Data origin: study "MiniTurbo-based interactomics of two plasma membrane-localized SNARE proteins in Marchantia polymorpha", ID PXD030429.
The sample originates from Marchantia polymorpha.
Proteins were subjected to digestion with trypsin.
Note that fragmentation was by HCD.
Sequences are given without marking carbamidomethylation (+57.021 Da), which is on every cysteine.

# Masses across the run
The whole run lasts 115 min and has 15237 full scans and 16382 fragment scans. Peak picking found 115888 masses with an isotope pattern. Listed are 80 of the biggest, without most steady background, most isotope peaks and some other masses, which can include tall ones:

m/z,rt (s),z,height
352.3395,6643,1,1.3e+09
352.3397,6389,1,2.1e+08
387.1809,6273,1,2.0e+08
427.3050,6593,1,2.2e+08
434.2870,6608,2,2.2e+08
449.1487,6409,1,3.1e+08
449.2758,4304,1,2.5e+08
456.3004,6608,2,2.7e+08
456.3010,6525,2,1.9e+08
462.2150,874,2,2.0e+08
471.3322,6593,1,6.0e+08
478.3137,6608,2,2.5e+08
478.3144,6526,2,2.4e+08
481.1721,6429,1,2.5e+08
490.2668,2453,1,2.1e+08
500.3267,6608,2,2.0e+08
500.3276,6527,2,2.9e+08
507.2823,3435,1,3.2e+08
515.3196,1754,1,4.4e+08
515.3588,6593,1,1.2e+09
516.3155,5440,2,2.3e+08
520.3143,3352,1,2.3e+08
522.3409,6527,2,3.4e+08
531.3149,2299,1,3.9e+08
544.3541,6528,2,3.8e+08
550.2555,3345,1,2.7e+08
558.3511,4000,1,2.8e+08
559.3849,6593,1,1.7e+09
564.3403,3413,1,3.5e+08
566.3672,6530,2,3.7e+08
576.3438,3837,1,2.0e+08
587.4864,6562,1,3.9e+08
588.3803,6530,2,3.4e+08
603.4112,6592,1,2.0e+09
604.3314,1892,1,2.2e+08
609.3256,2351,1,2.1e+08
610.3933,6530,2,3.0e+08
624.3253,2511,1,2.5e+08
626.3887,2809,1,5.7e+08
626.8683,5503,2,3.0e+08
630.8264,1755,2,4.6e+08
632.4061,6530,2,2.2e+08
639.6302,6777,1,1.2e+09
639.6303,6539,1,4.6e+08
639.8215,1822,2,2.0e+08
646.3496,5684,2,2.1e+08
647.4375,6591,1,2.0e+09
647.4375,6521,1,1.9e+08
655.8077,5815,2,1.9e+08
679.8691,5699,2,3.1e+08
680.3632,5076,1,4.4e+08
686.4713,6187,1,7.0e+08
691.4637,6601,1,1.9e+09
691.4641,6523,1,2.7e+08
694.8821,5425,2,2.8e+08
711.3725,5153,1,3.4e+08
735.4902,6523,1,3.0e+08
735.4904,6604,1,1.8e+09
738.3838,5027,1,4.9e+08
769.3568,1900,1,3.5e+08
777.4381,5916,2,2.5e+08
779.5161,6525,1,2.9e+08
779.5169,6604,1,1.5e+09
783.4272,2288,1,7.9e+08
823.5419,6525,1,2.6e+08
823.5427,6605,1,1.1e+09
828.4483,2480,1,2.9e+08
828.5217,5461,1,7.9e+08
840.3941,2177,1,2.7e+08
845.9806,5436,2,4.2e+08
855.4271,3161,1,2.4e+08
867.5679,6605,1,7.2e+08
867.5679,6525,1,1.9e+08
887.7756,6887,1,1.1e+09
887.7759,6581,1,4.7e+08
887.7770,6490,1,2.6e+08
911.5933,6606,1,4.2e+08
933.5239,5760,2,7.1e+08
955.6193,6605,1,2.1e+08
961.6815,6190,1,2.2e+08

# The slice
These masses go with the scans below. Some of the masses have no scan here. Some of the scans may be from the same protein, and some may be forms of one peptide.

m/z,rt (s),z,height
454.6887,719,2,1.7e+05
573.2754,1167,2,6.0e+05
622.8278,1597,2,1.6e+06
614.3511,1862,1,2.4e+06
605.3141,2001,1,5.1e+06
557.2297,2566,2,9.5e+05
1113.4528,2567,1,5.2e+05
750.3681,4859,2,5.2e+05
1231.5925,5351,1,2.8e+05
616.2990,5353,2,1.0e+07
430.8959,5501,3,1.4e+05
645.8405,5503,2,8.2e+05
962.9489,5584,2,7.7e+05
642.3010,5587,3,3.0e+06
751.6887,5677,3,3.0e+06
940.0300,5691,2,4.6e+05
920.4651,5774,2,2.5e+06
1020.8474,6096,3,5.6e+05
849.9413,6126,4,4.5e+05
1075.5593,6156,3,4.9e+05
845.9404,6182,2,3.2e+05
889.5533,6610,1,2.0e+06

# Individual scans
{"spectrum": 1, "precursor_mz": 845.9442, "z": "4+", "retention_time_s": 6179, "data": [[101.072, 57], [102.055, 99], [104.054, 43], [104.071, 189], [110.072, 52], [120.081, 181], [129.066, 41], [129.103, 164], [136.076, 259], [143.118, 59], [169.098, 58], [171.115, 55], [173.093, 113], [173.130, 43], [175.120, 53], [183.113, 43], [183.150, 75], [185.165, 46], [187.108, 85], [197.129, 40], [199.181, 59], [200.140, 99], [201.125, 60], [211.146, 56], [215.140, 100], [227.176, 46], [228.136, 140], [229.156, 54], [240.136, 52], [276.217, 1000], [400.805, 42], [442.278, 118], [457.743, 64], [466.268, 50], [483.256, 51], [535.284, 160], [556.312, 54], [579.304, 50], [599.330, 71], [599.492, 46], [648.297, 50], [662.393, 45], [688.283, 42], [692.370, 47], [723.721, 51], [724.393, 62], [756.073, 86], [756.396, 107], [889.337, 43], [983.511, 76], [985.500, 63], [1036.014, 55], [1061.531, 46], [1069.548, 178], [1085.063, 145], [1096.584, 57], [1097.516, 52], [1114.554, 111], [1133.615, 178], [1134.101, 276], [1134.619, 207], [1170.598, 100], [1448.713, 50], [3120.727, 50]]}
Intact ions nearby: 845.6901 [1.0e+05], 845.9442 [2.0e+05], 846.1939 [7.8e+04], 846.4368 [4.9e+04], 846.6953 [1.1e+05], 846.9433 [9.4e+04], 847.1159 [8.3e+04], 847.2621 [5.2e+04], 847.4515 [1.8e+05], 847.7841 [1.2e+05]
Proposed peptide: INAKEPFNAEPPPSALVASYITPIDMFYKR picked at isotope +1 (good)
From: Sulfite oxidase (Mp_3g16210, A0AAF6B1D1)
Labelled peaks:
- imm. E, 102.06
- imm. M, 104.05
- imm. F, 120.08
- imm. Y, 136.08
- y1, 175.12
- a2, 200.14
- b2, 228.14
- b8++, 457.74
- y3, 466.27
- y8++, 535.28
- b5, 556.31
- y19+++, 723.72
- y20+++, 756.07
- b9, 985.50
- y8, 1069.55
- y19++, 1085.06
- b21-H2O++, 1096.58
- b10-NH3, 1097.52
- b10, 1114.55
- y20++, 1133.62
- y9, 1170.60
- b27-H2O++, 1448.71

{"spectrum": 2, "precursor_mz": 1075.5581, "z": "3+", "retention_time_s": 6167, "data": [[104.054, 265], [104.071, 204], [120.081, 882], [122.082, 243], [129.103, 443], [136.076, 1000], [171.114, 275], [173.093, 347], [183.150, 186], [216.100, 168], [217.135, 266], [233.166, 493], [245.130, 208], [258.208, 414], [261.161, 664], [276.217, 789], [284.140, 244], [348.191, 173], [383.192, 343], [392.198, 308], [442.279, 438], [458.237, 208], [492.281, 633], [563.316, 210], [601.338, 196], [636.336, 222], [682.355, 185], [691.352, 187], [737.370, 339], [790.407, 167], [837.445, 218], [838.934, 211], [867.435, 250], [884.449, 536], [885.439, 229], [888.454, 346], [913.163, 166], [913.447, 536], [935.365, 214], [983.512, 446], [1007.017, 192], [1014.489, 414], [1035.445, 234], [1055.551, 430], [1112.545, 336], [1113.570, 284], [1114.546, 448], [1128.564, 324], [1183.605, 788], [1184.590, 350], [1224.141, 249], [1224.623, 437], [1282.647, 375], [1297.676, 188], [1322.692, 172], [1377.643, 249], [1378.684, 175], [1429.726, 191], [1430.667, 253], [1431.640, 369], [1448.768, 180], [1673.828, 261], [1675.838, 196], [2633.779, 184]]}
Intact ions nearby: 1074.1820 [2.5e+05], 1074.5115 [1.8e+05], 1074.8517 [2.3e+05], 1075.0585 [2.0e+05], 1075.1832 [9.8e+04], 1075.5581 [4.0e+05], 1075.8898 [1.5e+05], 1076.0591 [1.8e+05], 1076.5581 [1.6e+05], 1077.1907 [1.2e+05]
Proposed peptide: INAKEPFNAEPPPSALVASYITPIDMFYK picked at isotope +1 (tentative)
From: Sulfite oxidase (Mp_3g16210, A0AAF6B1D1), if the peptide is right
Labelled peaks:
- imm. M, 104.05
- imm. F, 120.08
- y1-H2O, 129.10
- imm. Y, 136.08
- b7-NH3++, 392.20
- internal PPPSAL, 563.32
- b6-NH3, 636.34
- b16++, 838.93
- b17++, 888.45
- y7, 913.45
- y18++, 1007.02
- y8, 1014.49
- y19++, 1055.55
- b10, 1114.55
- y11, 1377.64
- y12-H2O, 1430.67

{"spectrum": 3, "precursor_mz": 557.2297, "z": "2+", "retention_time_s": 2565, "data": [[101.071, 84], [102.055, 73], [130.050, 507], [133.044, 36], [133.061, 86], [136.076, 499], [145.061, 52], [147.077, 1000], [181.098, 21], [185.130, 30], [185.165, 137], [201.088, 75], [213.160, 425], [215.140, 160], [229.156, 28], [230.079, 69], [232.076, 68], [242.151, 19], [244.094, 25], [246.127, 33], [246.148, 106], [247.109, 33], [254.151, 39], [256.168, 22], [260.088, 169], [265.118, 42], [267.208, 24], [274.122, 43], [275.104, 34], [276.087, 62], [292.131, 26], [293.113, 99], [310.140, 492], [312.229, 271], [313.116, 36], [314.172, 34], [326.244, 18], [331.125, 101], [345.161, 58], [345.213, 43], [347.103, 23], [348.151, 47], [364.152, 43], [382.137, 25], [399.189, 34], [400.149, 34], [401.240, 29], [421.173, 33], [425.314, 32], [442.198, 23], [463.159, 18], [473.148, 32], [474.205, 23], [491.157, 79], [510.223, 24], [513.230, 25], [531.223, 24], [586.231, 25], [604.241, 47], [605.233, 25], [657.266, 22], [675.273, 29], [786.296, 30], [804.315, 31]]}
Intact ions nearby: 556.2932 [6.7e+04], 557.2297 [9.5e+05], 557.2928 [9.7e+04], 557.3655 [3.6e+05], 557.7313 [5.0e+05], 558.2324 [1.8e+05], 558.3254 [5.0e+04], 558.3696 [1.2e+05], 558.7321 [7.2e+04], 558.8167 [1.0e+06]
Proposed peptide: SGDACIAEYQ (firm)
From: Bifunctional ligase/repressor BirA (birA, P06709, Escherichia coli), a common contaminant
Labelled peaks:
- imm. Q, 101.07
- imm. E, 102.06
- y1-NH3, 130.05
- imm. C(cam), 133.04
- imm. Y, 136.08
- b2, 145.06
- y1, 147.08
- internal IA, 185.13
- internal AE, 201.09
- internal AC, 232.08
- internal GDA, 244.09
- internal CI-CO, 246.13
- b3, 260.09
- internal CI, 274.12
- y2-H2O, 292.13
- y2-NH3, 293.11
- y2, 310.14
- b4-H2O, 313.12
- internal IAE, 314.17
- b4, 331.13
- internal ACI, 345.16
- internal DAC, 347.10
- internal AEY, 364.15
- y3-H2O, 421.17
- a5, 463.16
- b5-H2O, 473.15
- internal CIAE, 474.21
- b5, 491.16
- y4, 510.22
- b6-H2O, 586.23
- b6, 604.24
- b7-H2O, 657.27
- b7, 675.27
- b8, 804.32

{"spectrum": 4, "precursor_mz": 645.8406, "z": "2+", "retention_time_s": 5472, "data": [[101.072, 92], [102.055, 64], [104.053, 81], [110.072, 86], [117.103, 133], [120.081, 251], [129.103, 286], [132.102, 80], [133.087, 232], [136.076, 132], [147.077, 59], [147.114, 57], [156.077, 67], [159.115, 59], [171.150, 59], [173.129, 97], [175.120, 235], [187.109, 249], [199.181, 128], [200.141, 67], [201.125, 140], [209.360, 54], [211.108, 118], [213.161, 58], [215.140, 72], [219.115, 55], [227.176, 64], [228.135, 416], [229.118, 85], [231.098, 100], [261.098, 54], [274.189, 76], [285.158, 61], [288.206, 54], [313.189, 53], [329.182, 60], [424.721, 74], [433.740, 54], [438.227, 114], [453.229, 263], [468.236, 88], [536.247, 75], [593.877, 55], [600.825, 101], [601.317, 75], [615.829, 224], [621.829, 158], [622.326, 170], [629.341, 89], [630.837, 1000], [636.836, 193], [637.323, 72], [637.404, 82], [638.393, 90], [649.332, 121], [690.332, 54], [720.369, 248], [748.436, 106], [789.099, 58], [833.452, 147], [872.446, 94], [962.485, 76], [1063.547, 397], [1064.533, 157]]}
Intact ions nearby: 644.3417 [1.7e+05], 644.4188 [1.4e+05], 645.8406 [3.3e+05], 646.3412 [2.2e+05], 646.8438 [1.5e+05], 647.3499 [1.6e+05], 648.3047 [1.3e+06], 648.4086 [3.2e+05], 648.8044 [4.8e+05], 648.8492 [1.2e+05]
Proposed peptide: VQTEIAIETMR (firm)
From: Uncharacterized protein (MARPO_0077s0041, A0A2R6WLL1)
Labelled peaks:
- imm. Q, 101.07
- imm. E, 102.06
- imm. M, 104.05
- y1, 175.12
- a2, 200.14
- b2-NH3, 211.11
- b2, 228.14
- b3, 329.18
- y4, 536.25
- precursor-H2O++, 636.84
- precursor-NH3++, 637.32
- y5, 649.33
- y6, 720.37
- y7, 833.45
- y8, 962.49
- y9, 1063.55

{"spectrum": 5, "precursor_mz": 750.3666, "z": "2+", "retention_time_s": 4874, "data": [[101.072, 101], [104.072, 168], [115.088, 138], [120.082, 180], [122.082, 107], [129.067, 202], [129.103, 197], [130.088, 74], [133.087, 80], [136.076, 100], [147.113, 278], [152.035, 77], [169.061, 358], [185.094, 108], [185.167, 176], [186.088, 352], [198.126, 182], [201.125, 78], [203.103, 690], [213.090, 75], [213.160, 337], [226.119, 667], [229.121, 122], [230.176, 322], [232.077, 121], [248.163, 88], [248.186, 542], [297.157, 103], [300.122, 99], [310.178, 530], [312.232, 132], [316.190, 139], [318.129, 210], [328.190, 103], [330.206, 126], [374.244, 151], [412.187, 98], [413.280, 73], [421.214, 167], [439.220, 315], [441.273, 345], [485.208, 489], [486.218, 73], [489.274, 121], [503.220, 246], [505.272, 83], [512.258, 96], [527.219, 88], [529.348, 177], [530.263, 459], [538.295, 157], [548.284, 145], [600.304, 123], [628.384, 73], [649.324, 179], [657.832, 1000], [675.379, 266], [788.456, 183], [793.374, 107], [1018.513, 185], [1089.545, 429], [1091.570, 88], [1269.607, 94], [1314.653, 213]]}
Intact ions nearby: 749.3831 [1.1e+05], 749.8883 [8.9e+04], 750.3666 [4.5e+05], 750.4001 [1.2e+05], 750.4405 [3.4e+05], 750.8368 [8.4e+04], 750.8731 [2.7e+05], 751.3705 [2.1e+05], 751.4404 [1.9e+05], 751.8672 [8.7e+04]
Proposed peptide: GQPQADDISVDNIK (good)
From: Uncharacterized protein (MARPO_0077s0041, A0A2R6WLL1)
Labelled peaks:
- imm. Q, 101.07
- y1-H2O, 129.10
- y1-NH3, 130.09
- y1, 147.11
- b2-NH3, 169.06
- b2, 186.09
- internal PQA, 297.16
- y3, 374.24
- internal PQAD, 412.19
- y4, 489.27
- y11-H2O++, 600.30
- y12-NH3++, 649.32
- y12++, 657.83
- y6, 675.38
- y7, 788.46
- y9, 1018.51
- y10, 1089.55
- y12, 1314.65

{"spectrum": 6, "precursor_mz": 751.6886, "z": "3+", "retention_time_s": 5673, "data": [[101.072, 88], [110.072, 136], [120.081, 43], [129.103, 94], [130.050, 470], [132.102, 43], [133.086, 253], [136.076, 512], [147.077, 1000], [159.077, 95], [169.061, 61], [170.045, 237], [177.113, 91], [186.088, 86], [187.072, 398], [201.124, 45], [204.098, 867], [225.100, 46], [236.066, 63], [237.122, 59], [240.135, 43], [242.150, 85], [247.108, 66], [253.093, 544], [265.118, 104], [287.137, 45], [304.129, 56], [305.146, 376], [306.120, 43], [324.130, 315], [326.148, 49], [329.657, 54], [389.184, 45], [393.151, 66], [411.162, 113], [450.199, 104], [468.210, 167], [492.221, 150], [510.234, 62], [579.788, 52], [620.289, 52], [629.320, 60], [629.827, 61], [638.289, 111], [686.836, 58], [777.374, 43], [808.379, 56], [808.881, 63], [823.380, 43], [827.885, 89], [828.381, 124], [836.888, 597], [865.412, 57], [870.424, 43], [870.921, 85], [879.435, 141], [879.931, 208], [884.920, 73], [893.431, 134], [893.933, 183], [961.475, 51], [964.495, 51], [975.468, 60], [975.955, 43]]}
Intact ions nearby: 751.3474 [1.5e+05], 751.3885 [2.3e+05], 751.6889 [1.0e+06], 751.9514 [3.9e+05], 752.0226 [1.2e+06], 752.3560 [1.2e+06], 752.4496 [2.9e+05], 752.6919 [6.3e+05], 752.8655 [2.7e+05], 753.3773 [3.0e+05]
Proposed peptide: DHASVQLNVGHVDENGIYTGQ (firm)
From: 40S ribosomal protein S21 (AXG93_1862s1290, A0A176W9D1)
Labelled peaks:
- imm. Q, 101.07
- imm. H, 110.07
- y1-NH3, 130.05
- imm. Y, 136.08
- y1, 147.08
- internal AS, 159.08
- y2-H2O, 186.09
- y2-NH3, 187.07
- y2, 204.10
- a2, 225.10
- internal YT-CO, 237.12
- internal QL, 242.15
- internal YT-H2O, 247.11
- b2, 253.09
- internal YT, 265.12
- y3-H2O, 287.14
- y3, 305.15
- b3-H2O, 306.12
- b3, 324.13
- b4-H2O, 393.15
- b4, 411.16
- y4-H2O, 450.20
- y4, 468.21
- b5-H2O, 492.22
- b5, 510.23
- b11++, 579.79
- b12++, 629.32
- b12++ M+1, 629.83
- b6, 638.29
- b13++, 686.84
- b15++, 808.38
- b15++ M+1, 808.88
- b16-H2O++, 827.89
- b16-NH3++, 828.38
- b16++, 836.89
- b8, 865.41
- b17-NH3++, 884.92
- b17++, 893.43
- b17++ M+1, 893.93

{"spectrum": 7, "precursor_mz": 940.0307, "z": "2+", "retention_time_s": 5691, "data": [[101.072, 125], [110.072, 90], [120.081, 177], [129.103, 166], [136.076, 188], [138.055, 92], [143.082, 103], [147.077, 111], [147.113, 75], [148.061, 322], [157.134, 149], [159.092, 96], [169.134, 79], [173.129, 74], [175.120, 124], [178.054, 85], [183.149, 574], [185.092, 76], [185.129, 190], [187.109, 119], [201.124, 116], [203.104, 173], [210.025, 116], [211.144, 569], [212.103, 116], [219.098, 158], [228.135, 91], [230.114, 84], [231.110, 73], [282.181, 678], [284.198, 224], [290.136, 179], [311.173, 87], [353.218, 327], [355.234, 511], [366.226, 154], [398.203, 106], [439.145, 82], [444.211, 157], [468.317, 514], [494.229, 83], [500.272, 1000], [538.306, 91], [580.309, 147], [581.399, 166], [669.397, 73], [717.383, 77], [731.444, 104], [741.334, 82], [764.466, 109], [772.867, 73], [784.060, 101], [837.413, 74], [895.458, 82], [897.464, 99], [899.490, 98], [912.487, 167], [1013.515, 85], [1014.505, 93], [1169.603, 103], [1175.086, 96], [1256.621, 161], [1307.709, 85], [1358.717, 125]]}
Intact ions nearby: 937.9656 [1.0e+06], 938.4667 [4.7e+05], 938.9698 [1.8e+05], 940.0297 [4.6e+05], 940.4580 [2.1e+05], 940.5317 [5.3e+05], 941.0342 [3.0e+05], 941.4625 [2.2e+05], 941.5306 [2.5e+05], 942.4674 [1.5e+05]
Proposed peptide: AIVAIISNPVNSTVPIAAE (firm)
From: Malate dehydrogenase (AXG93_3384s1160, A0A176WH29)
Labelled peaks:
- y1, 148.06
- a2, 157.13
- b2, 185.13
- y2, 219.10
- internal PIA, 282.18
- b3, 284.20
- y3, 290.14
- internal NPV, 311.17
- internal PIAA, 353.22
- b4, 355.23
- internal SNPV, 398.20
- b5, 468.32
- y5, 500.27
- b6, 581.40
- b8-H2O, 764.47

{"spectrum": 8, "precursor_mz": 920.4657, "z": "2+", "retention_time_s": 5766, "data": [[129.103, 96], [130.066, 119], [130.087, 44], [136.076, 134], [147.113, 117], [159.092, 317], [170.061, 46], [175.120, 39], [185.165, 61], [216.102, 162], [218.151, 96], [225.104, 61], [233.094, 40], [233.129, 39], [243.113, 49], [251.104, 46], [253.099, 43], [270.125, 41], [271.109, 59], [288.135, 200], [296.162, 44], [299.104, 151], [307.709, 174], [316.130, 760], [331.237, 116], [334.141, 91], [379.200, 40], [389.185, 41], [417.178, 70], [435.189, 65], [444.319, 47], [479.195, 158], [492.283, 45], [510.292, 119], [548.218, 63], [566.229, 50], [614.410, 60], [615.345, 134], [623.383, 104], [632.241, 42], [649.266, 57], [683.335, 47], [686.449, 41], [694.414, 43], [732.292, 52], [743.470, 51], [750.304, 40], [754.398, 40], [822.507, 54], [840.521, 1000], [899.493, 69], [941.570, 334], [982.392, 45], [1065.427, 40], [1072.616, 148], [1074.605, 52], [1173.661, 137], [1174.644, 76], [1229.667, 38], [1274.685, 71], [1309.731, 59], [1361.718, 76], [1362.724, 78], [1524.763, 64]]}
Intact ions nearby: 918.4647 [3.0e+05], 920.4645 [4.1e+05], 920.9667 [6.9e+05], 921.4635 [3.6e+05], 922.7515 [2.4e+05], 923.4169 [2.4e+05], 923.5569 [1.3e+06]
Proposed peptide: WEYSTTMTPPTTIIAK (firm)
From: Sulfite oxidase (Mp_3g16210, A0AAF6B1D1)
Labelled peaks:
- y1-H2O, 129.10
- y1-NH3, 130.09
- imm. Y, 136.08
- y1, 147.11
- imm. W, 159.09
- y2, 218.15
- internal TM, 233.09
- internal YS, 251.10
- a2, 288.14
- internal TPP, 296.16
- b2, 316.13
- y3, 331.24
- internal TTMT, 435.19
- y4, 444.32
- b3, 479.20
- internal PPTTI, 510.29
- b4-H2O, 548.22
- b4, 566.23
- internal PPTTII, 623.38
- b5-H2O, 649.27
- y7, 743.47
- b6-H2O, 750.30
- y14-NH3++, 754.40
- y8-H2O, 822.51
- y8, 840.52
- y9, 941.57
- b8-H2O, 982.39
- y10, 1072.62
- y11, 1173.66

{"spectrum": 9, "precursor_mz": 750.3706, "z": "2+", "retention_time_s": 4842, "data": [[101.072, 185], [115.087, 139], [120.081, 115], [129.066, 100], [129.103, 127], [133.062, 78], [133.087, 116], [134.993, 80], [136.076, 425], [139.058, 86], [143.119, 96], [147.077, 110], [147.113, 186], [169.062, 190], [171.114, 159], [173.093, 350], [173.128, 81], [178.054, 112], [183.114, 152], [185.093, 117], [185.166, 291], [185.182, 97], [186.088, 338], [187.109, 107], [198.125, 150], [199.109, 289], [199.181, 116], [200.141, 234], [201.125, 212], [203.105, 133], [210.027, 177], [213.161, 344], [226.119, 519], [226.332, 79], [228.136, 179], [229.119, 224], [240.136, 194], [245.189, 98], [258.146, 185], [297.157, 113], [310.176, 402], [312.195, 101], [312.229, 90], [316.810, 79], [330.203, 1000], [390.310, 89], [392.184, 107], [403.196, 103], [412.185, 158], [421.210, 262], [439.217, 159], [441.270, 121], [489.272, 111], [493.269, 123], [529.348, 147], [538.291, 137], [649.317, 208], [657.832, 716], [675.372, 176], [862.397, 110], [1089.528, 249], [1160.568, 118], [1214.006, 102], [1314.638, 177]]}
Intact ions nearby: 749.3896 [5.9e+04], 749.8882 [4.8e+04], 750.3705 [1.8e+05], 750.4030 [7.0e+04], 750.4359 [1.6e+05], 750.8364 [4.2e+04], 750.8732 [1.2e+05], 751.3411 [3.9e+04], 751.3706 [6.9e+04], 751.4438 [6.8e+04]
Same precursor as scan 5. Recurring here: scan 5's b2, y1, y4, y6, y10, y12 and y12++.
Proposed peptide: GQPQADDISVDNIK (good)
From: Uncharacterized protein (MARPO_0077s0041, A0A2R6WLL1)
Labelled peaks:
- imm. Q, 101.07
- y1-H2O, 129.10
- y1, 147.11
- b2-NH3, 169.06
- b2, 186.09
- y4, 489.27
- y12-NH3++, 649.32
- y12++, 657.83
- y6, 675.37
- y10, 1089.53
- y12, 1314.64

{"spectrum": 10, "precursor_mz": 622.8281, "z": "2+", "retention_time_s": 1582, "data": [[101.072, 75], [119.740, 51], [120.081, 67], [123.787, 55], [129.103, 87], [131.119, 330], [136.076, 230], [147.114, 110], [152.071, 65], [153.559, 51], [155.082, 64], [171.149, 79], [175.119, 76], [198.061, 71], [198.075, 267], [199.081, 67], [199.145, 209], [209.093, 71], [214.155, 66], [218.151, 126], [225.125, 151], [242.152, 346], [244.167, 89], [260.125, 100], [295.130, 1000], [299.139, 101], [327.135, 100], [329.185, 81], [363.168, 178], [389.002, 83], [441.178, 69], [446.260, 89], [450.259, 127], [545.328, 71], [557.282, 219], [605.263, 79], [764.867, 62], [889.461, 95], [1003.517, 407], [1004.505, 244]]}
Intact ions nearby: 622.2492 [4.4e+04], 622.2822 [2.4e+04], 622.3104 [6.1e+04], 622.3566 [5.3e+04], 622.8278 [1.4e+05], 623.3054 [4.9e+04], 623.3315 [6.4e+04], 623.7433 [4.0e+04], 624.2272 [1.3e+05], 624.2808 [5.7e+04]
Proposed peptide: IQNGGTEVVEAK (firm)
From: Malate dehydrogenase (AXG93_3384s1160, A0A176WH29)
Labelled peaks:
- imm. Q, 101.07
- y1-H2O, 129.10
- y1, 147.11
- a2, 214.16
- y2, 218.15
- b2-NH3, 225.13
- b2, 242.15
- y3-H2O, 329.19
- y4, 446.26
- y5, 545.33
- y11-H2O++, 557.28
- y9, 889.46
- y10, 1003.52

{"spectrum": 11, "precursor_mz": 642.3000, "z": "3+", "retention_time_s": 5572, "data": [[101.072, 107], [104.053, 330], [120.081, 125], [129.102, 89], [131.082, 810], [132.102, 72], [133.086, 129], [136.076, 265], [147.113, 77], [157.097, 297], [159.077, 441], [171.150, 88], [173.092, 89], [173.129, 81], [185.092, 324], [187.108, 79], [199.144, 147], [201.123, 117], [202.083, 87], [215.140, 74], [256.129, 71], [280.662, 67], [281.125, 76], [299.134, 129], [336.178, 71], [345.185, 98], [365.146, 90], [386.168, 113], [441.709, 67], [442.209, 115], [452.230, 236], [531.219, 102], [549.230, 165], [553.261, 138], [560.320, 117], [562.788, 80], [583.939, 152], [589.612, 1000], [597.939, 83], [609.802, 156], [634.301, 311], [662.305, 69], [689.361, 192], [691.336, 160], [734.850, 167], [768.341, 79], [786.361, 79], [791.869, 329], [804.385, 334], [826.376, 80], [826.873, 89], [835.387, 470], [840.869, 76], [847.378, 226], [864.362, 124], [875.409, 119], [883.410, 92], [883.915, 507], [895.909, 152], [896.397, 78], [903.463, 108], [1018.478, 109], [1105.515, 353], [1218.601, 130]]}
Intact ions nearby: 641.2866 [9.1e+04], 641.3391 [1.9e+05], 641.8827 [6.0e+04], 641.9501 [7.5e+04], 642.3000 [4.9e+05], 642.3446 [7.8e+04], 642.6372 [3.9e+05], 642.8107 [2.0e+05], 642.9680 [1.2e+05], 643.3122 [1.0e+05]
Proposed peptide: SAPSNSYISDVDEQREK (firm)
From: Sulfite oxidase (Mp_3g16210, A0AAF6B1D1)
Labelled peaks:
- imm. Q, 101.07
- y1-H2O, 129.10
- a2, 131.08
- imm. Y, 136.08
- y1, 147.11
- internal PS-CO, 157.10
- b2, 159.08
- internal IS-CO, 173.13
- internal PS, 185.09
- internal IS, 201.12
- internal SN, 202.08
- b3, 256.13
- y4++, 280.66
- internal PSN-H2O, 281.13
- internal PSN, 299.13
- y5-H2O++, 336.18
- y5++, 345.19
- internal NSY, 365.15
- internal PSNS, 386.17
- y7++, 452.23
- internal PSNSY, 549.23
- y9++, 553.26
- y4, 560.32
- y15+++, 589.61
- y10++, 609.80
- y5, 689.36
- y11++, 691.34
- y12++, 734.85
- y13++, 791.87
- y6, 804.39
- y14-H2O++, 826.38
- y14-NH3++, 826.87
- y14++, 835.39
- y15-NH3++, 875.41
- y15++, 883.92
- y7, 903.46
- y8, 1018.48
- y9, 1105.52
- y10, 1218.60

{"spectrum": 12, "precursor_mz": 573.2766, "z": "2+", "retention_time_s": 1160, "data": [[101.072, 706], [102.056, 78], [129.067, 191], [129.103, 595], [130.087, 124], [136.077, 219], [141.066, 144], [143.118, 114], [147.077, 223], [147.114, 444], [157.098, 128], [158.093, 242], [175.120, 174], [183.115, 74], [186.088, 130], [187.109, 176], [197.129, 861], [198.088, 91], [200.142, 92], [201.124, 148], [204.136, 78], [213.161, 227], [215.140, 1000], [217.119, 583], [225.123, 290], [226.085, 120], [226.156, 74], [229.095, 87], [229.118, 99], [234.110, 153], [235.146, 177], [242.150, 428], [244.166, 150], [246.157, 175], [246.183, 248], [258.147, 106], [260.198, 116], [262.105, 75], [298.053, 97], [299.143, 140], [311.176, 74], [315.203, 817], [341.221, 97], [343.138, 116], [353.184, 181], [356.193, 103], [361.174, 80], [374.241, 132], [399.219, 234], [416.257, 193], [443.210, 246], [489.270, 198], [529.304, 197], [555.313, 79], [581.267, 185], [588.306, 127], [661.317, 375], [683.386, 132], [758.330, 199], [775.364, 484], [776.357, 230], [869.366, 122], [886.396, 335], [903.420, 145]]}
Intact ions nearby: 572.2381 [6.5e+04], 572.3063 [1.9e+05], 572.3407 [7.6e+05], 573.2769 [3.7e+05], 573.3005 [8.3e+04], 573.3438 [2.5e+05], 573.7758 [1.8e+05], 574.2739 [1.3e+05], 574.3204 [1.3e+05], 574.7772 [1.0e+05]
Proposed peptide: EIQNGDDNLK (firm)
From: Uncharacterized protein (MARPO_0077s0041, A0A2R6WLL1)
Labelled peaks:
- imm. Q, 101.07
- a1, 102.06
- y1-H2O, 129.10
- y1-NH3, 130.09
- y1, 147.11
- a2, 215.14
- b2-H2O, 225.12
- y2, 260.20
- b3-H2O, 353.18
- internal IQN, 356.19
- y3, 374.24
- y8-H2O++, 443.21
- y4, 489.27
- y6, 661.32
- y7-NH3, 758.33
- y7, 775.36
- y8-NH3, 886.40
- y8, 903.42

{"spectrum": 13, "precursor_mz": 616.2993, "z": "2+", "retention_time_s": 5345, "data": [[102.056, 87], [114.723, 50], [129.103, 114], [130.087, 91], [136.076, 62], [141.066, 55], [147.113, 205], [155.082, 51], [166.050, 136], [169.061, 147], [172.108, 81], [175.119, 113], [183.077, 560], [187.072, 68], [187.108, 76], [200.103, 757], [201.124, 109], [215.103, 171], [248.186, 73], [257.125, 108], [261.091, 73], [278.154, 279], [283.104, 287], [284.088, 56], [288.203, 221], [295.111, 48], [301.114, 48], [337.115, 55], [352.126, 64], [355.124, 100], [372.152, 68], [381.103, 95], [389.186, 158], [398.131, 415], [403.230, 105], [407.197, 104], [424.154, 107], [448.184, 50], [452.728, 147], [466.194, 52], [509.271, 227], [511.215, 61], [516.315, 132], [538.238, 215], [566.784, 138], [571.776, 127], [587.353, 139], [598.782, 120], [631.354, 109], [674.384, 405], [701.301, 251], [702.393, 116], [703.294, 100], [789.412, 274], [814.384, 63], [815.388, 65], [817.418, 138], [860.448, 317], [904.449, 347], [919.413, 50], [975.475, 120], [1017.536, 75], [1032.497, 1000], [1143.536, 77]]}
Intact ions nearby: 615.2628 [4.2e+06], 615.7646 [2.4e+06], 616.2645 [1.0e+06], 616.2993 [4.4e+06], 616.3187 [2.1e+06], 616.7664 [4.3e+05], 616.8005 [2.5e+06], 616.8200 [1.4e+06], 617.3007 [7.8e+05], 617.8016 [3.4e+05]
Proposed peptide: AQGDADSALDRL (firm)
From: 40S ribosomal protein S21 (AXG93_1862s1290, A0A176W9D1)
Labelled peaks:
- a2, 172.11
- b2-NH3, 183.08
- internal DA, 187.07
- b2, 200.10
- b3, 257.13
- y2, 288.20
- internal QGD, 301.11
- b4-NH3, 355.12
- b4, 372.15
- y3, 403.23
- y4, 516.32
- y11-H2O++, 571.78
- y5, 587.35
- y6, 674.38
- y7, 789.41
- y8, 860.45
- y9, 975.48
- y10, 1032.50
- y11-NH3, 1143.54

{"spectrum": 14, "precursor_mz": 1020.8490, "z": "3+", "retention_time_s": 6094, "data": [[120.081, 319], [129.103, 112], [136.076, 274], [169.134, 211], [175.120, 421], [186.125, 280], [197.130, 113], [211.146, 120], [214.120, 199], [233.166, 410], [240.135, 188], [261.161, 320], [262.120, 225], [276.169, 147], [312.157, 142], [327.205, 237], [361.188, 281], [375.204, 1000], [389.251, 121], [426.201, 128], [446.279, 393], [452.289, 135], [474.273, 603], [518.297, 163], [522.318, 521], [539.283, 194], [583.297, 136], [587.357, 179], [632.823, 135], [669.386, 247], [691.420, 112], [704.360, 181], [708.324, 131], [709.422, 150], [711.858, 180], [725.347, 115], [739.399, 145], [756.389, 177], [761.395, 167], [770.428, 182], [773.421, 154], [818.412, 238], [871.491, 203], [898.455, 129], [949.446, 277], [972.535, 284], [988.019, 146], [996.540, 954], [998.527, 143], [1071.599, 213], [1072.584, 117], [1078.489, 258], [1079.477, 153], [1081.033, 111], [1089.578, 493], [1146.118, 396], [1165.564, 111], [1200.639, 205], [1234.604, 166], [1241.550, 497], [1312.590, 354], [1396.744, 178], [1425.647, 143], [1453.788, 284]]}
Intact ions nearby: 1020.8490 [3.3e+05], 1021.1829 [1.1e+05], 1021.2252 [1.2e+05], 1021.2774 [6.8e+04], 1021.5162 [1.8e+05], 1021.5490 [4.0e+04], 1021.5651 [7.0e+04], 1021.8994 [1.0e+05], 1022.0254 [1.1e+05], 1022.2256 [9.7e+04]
Proposed peptide: ASVPLLQATDPEAEVLLAYEMNGEELTR picked at isotope +1 (good)
From: Sulfite oxidase (Mp_3g16210, A0AAF6B1D1)
Labelled peaks:
- imm. Y, 136.08
- y1, 175.12
- y3-H2O++, 186.13
- b3-H2O, 240.14
- y2, 276.17
- y3, 389.25
- internal PLLQ, 452.29
- y4, 518.30
- b7-H2O, 691.42
- y6, 704.36
- b7, 709.42
- y7, 818.41
- y8, 949.45
- b10, 996.54
- y9, 1078.49
- y10, 1241.55
- y11, 1312.59

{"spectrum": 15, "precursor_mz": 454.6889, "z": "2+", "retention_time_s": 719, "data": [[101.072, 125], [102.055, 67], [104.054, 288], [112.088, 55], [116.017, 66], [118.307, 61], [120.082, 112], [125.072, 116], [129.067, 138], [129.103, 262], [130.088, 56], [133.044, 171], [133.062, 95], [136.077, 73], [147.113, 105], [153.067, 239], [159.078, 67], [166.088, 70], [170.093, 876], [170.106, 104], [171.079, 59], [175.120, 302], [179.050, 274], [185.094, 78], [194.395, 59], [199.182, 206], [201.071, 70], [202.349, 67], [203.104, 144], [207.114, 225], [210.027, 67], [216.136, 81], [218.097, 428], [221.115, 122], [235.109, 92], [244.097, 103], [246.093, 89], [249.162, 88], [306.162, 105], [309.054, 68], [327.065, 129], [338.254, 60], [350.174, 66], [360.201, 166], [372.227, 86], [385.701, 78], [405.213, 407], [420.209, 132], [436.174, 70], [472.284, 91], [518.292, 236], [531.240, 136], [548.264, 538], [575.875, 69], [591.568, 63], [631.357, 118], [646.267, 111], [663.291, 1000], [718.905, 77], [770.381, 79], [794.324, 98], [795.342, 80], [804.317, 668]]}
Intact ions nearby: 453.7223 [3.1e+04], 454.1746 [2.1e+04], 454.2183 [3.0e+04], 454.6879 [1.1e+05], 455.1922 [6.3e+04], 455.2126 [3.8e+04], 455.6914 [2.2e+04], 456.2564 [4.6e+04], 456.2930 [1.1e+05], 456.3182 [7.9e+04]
Proposed peptide: NMDQNMR (firm)
From: Uncharacterized protein (MARPO_0077s0041, A0A2R6WLL1)
Labelled peaks:
- imm. Q, 101.07
- imm. M, 104.05
- imm. R-NH3, 112.09
- y1, 175.12
- a2, 218.10
- b2, 246.09
- y2, 306.16
- y3, 420.21
- y4-NH3, 531.24
- y4, 548.26
- y5-NH3, 646.27
- y5, 663.29
- y6, 794.32

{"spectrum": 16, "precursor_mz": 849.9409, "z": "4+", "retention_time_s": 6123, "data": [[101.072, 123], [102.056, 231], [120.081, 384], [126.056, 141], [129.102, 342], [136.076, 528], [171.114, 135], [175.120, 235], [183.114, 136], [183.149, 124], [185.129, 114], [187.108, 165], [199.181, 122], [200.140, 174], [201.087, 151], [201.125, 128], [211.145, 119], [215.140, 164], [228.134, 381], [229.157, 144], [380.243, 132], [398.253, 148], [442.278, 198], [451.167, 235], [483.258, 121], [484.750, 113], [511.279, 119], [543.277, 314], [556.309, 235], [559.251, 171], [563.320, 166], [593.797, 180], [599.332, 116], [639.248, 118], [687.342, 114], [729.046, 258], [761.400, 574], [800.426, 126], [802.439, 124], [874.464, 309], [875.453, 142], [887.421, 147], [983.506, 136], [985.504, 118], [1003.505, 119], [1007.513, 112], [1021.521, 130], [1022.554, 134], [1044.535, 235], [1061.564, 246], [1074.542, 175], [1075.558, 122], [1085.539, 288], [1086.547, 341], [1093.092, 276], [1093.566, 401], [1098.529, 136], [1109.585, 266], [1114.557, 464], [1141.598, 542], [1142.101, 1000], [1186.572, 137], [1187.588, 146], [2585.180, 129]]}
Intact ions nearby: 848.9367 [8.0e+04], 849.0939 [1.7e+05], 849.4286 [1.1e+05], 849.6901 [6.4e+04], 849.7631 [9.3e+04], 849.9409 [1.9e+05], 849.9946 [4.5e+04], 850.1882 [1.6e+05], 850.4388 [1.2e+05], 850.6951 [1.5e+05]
Proposed peptide: INAKEPFNAEPPPSALVASYITPIDM(ox)FYKR picked at isotope +1 (good)
From: Sulfite oxidase (Mp_3g16210, A0AAF6B1D1)
Labelled peaks:
- imm. E, 102.06
- imm. F, 120.08
- imm. Y, 136.08
- internal VA, 171.11
- y1, 175.12
- internal PI-CO, 183.15
- internal AL, 185.13
- a2, 200.14
- internal AE, 201.09
- internal PI, 211.15
- internal IT, 215.14
- b2, 228.13
- b9-NH3++, 484.75
- y8-CH4SO++, 511.28
- y8++, 543.28
- b5, 556.31
- internal PFNAE, 559.25
- internal PPPSAL, 563.32
- y9++, 593.80
- y19+++, 729.05
- y20+++, 761.40
- b7, 800.43
- b9, 985.50
- y18++, 1044.54
- b29+++, 1074.54
- y8, 1085.54
- y8 M+1, 1086.55
- b10, 1114.56
- y20++, 1141.60
- y20++ M+1, 1142.10
- y9, 1186.57

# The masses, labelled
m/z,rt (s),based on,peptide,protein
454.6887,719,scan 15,NMDQNMR,Uncharacterized protein (A0A2R6WLL1)
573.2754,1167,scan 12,EIQNGDDNLK,Uncharacterized protein (A0A2R6WLL1)
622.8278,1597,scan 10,IQNGGTEVVEAK,Malate dehydrogenase (A0A176WH29)
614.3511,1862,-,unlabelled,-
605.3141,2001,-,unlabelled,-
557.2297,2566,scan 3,SGDACIAEYQ,"birA of Escherichia coli, a contaminant"
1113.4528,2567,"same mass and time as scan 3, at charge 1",SGDACIAEYQ,"birA of Escherichia coli, a contaminant"
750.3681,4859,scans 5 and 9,GQPQADDISVDNIK,Uncharacterized protein (A0A2R6WLL1)
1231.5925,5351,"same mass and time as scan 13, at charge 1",AQGDADSALDRL,40S ribosomal protein S21 (A0A176W9D1)
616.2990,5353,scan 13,AQGDADSALDRL,40S ribosomal protein S21 (A0A176W9D1)
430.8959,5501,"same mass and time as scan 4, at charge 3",VQTEIAIETMR,Uncharacterized protein (A0A2R6WLL1)
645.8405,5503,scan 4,VQTEIAIETMR,Uncharacterized protein (A0A2R6WLL1)
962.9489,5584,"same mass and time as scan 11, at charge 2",SAPSNSYISDVDEQREK,Sulfite oxidase (A0AAF6B1D1)
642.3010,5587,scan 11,SAPSNSYISDVDEQREK,Sulfite oxidase (A0AAF6B1D1)
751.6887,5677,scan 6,DHASVQLNVGHVDENGIYTGQ,40S ribosomal protein S21 (A0A176W9D1)
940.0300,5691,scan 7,AIVAIISNPVNSTVPIAAE,Malate dehydrogenase (A0A176WH29)
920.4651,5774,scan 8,WEYSTTMTPPTTIIAK,Sulfite oxidase (A0AAF6B1D1)
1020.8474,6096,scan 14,ASVPLLQATDPEAEVLLAYEMNGEELTR picked at isotope +1,Sulfite oxidase (A0AAF6B1D1)
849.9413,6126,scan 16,INAKEPFNAEPPPSALVASYITPIDM(ox)FYKR picked at isotope +1,Sulfite oxidase (A0AAF6B1D1)
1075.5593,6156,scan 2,INAKEPFNAEPPPSALVASYITPIDMFYK picked at isotope +1 (uncertain),"Sulfite oxidase (A0AAF6B1D1), if the peptide is right"
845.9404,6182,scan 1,INAKEPFNAEPPPSALVASYITPIDMFYKR picked at isotope +1,Sulfite oxidase (A0AAF6B1D1)
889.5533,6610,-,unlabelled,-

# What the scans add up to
- Scans 1, 8, 11, 14 and 16: 4 peptides of Sulfite oxidase (Mp_3g16210, A0AAF6B1D1). These scans cover residues 22-51, 173-200, 323-339 and 345-360 of its 403 residues. Scan 2 may belong here too.
- Scans 4, 5, 9, 12 and 15: 4 peptides of Uncharacterized protein (MARPO_0077s0041, A0A2R6WLL1). These scans cover residues 268-277, 401-411, 1084-1090 and 1120-1133 of its 1204 residues.
- Scans 6 and 13: 2 peptides of 40S ribosomal protein S21 (AXG93_1862s1290, A0A176W9D1). These scans cover residues 115-135 and 147-158 of its 168 residues.
- Scans 7 and 10: 2 peptides of Malate dehydrogenase (AXG93_3384s1160, A0A176WH29). These scans cover residues 149-167 and 244-255 of its 353 residues.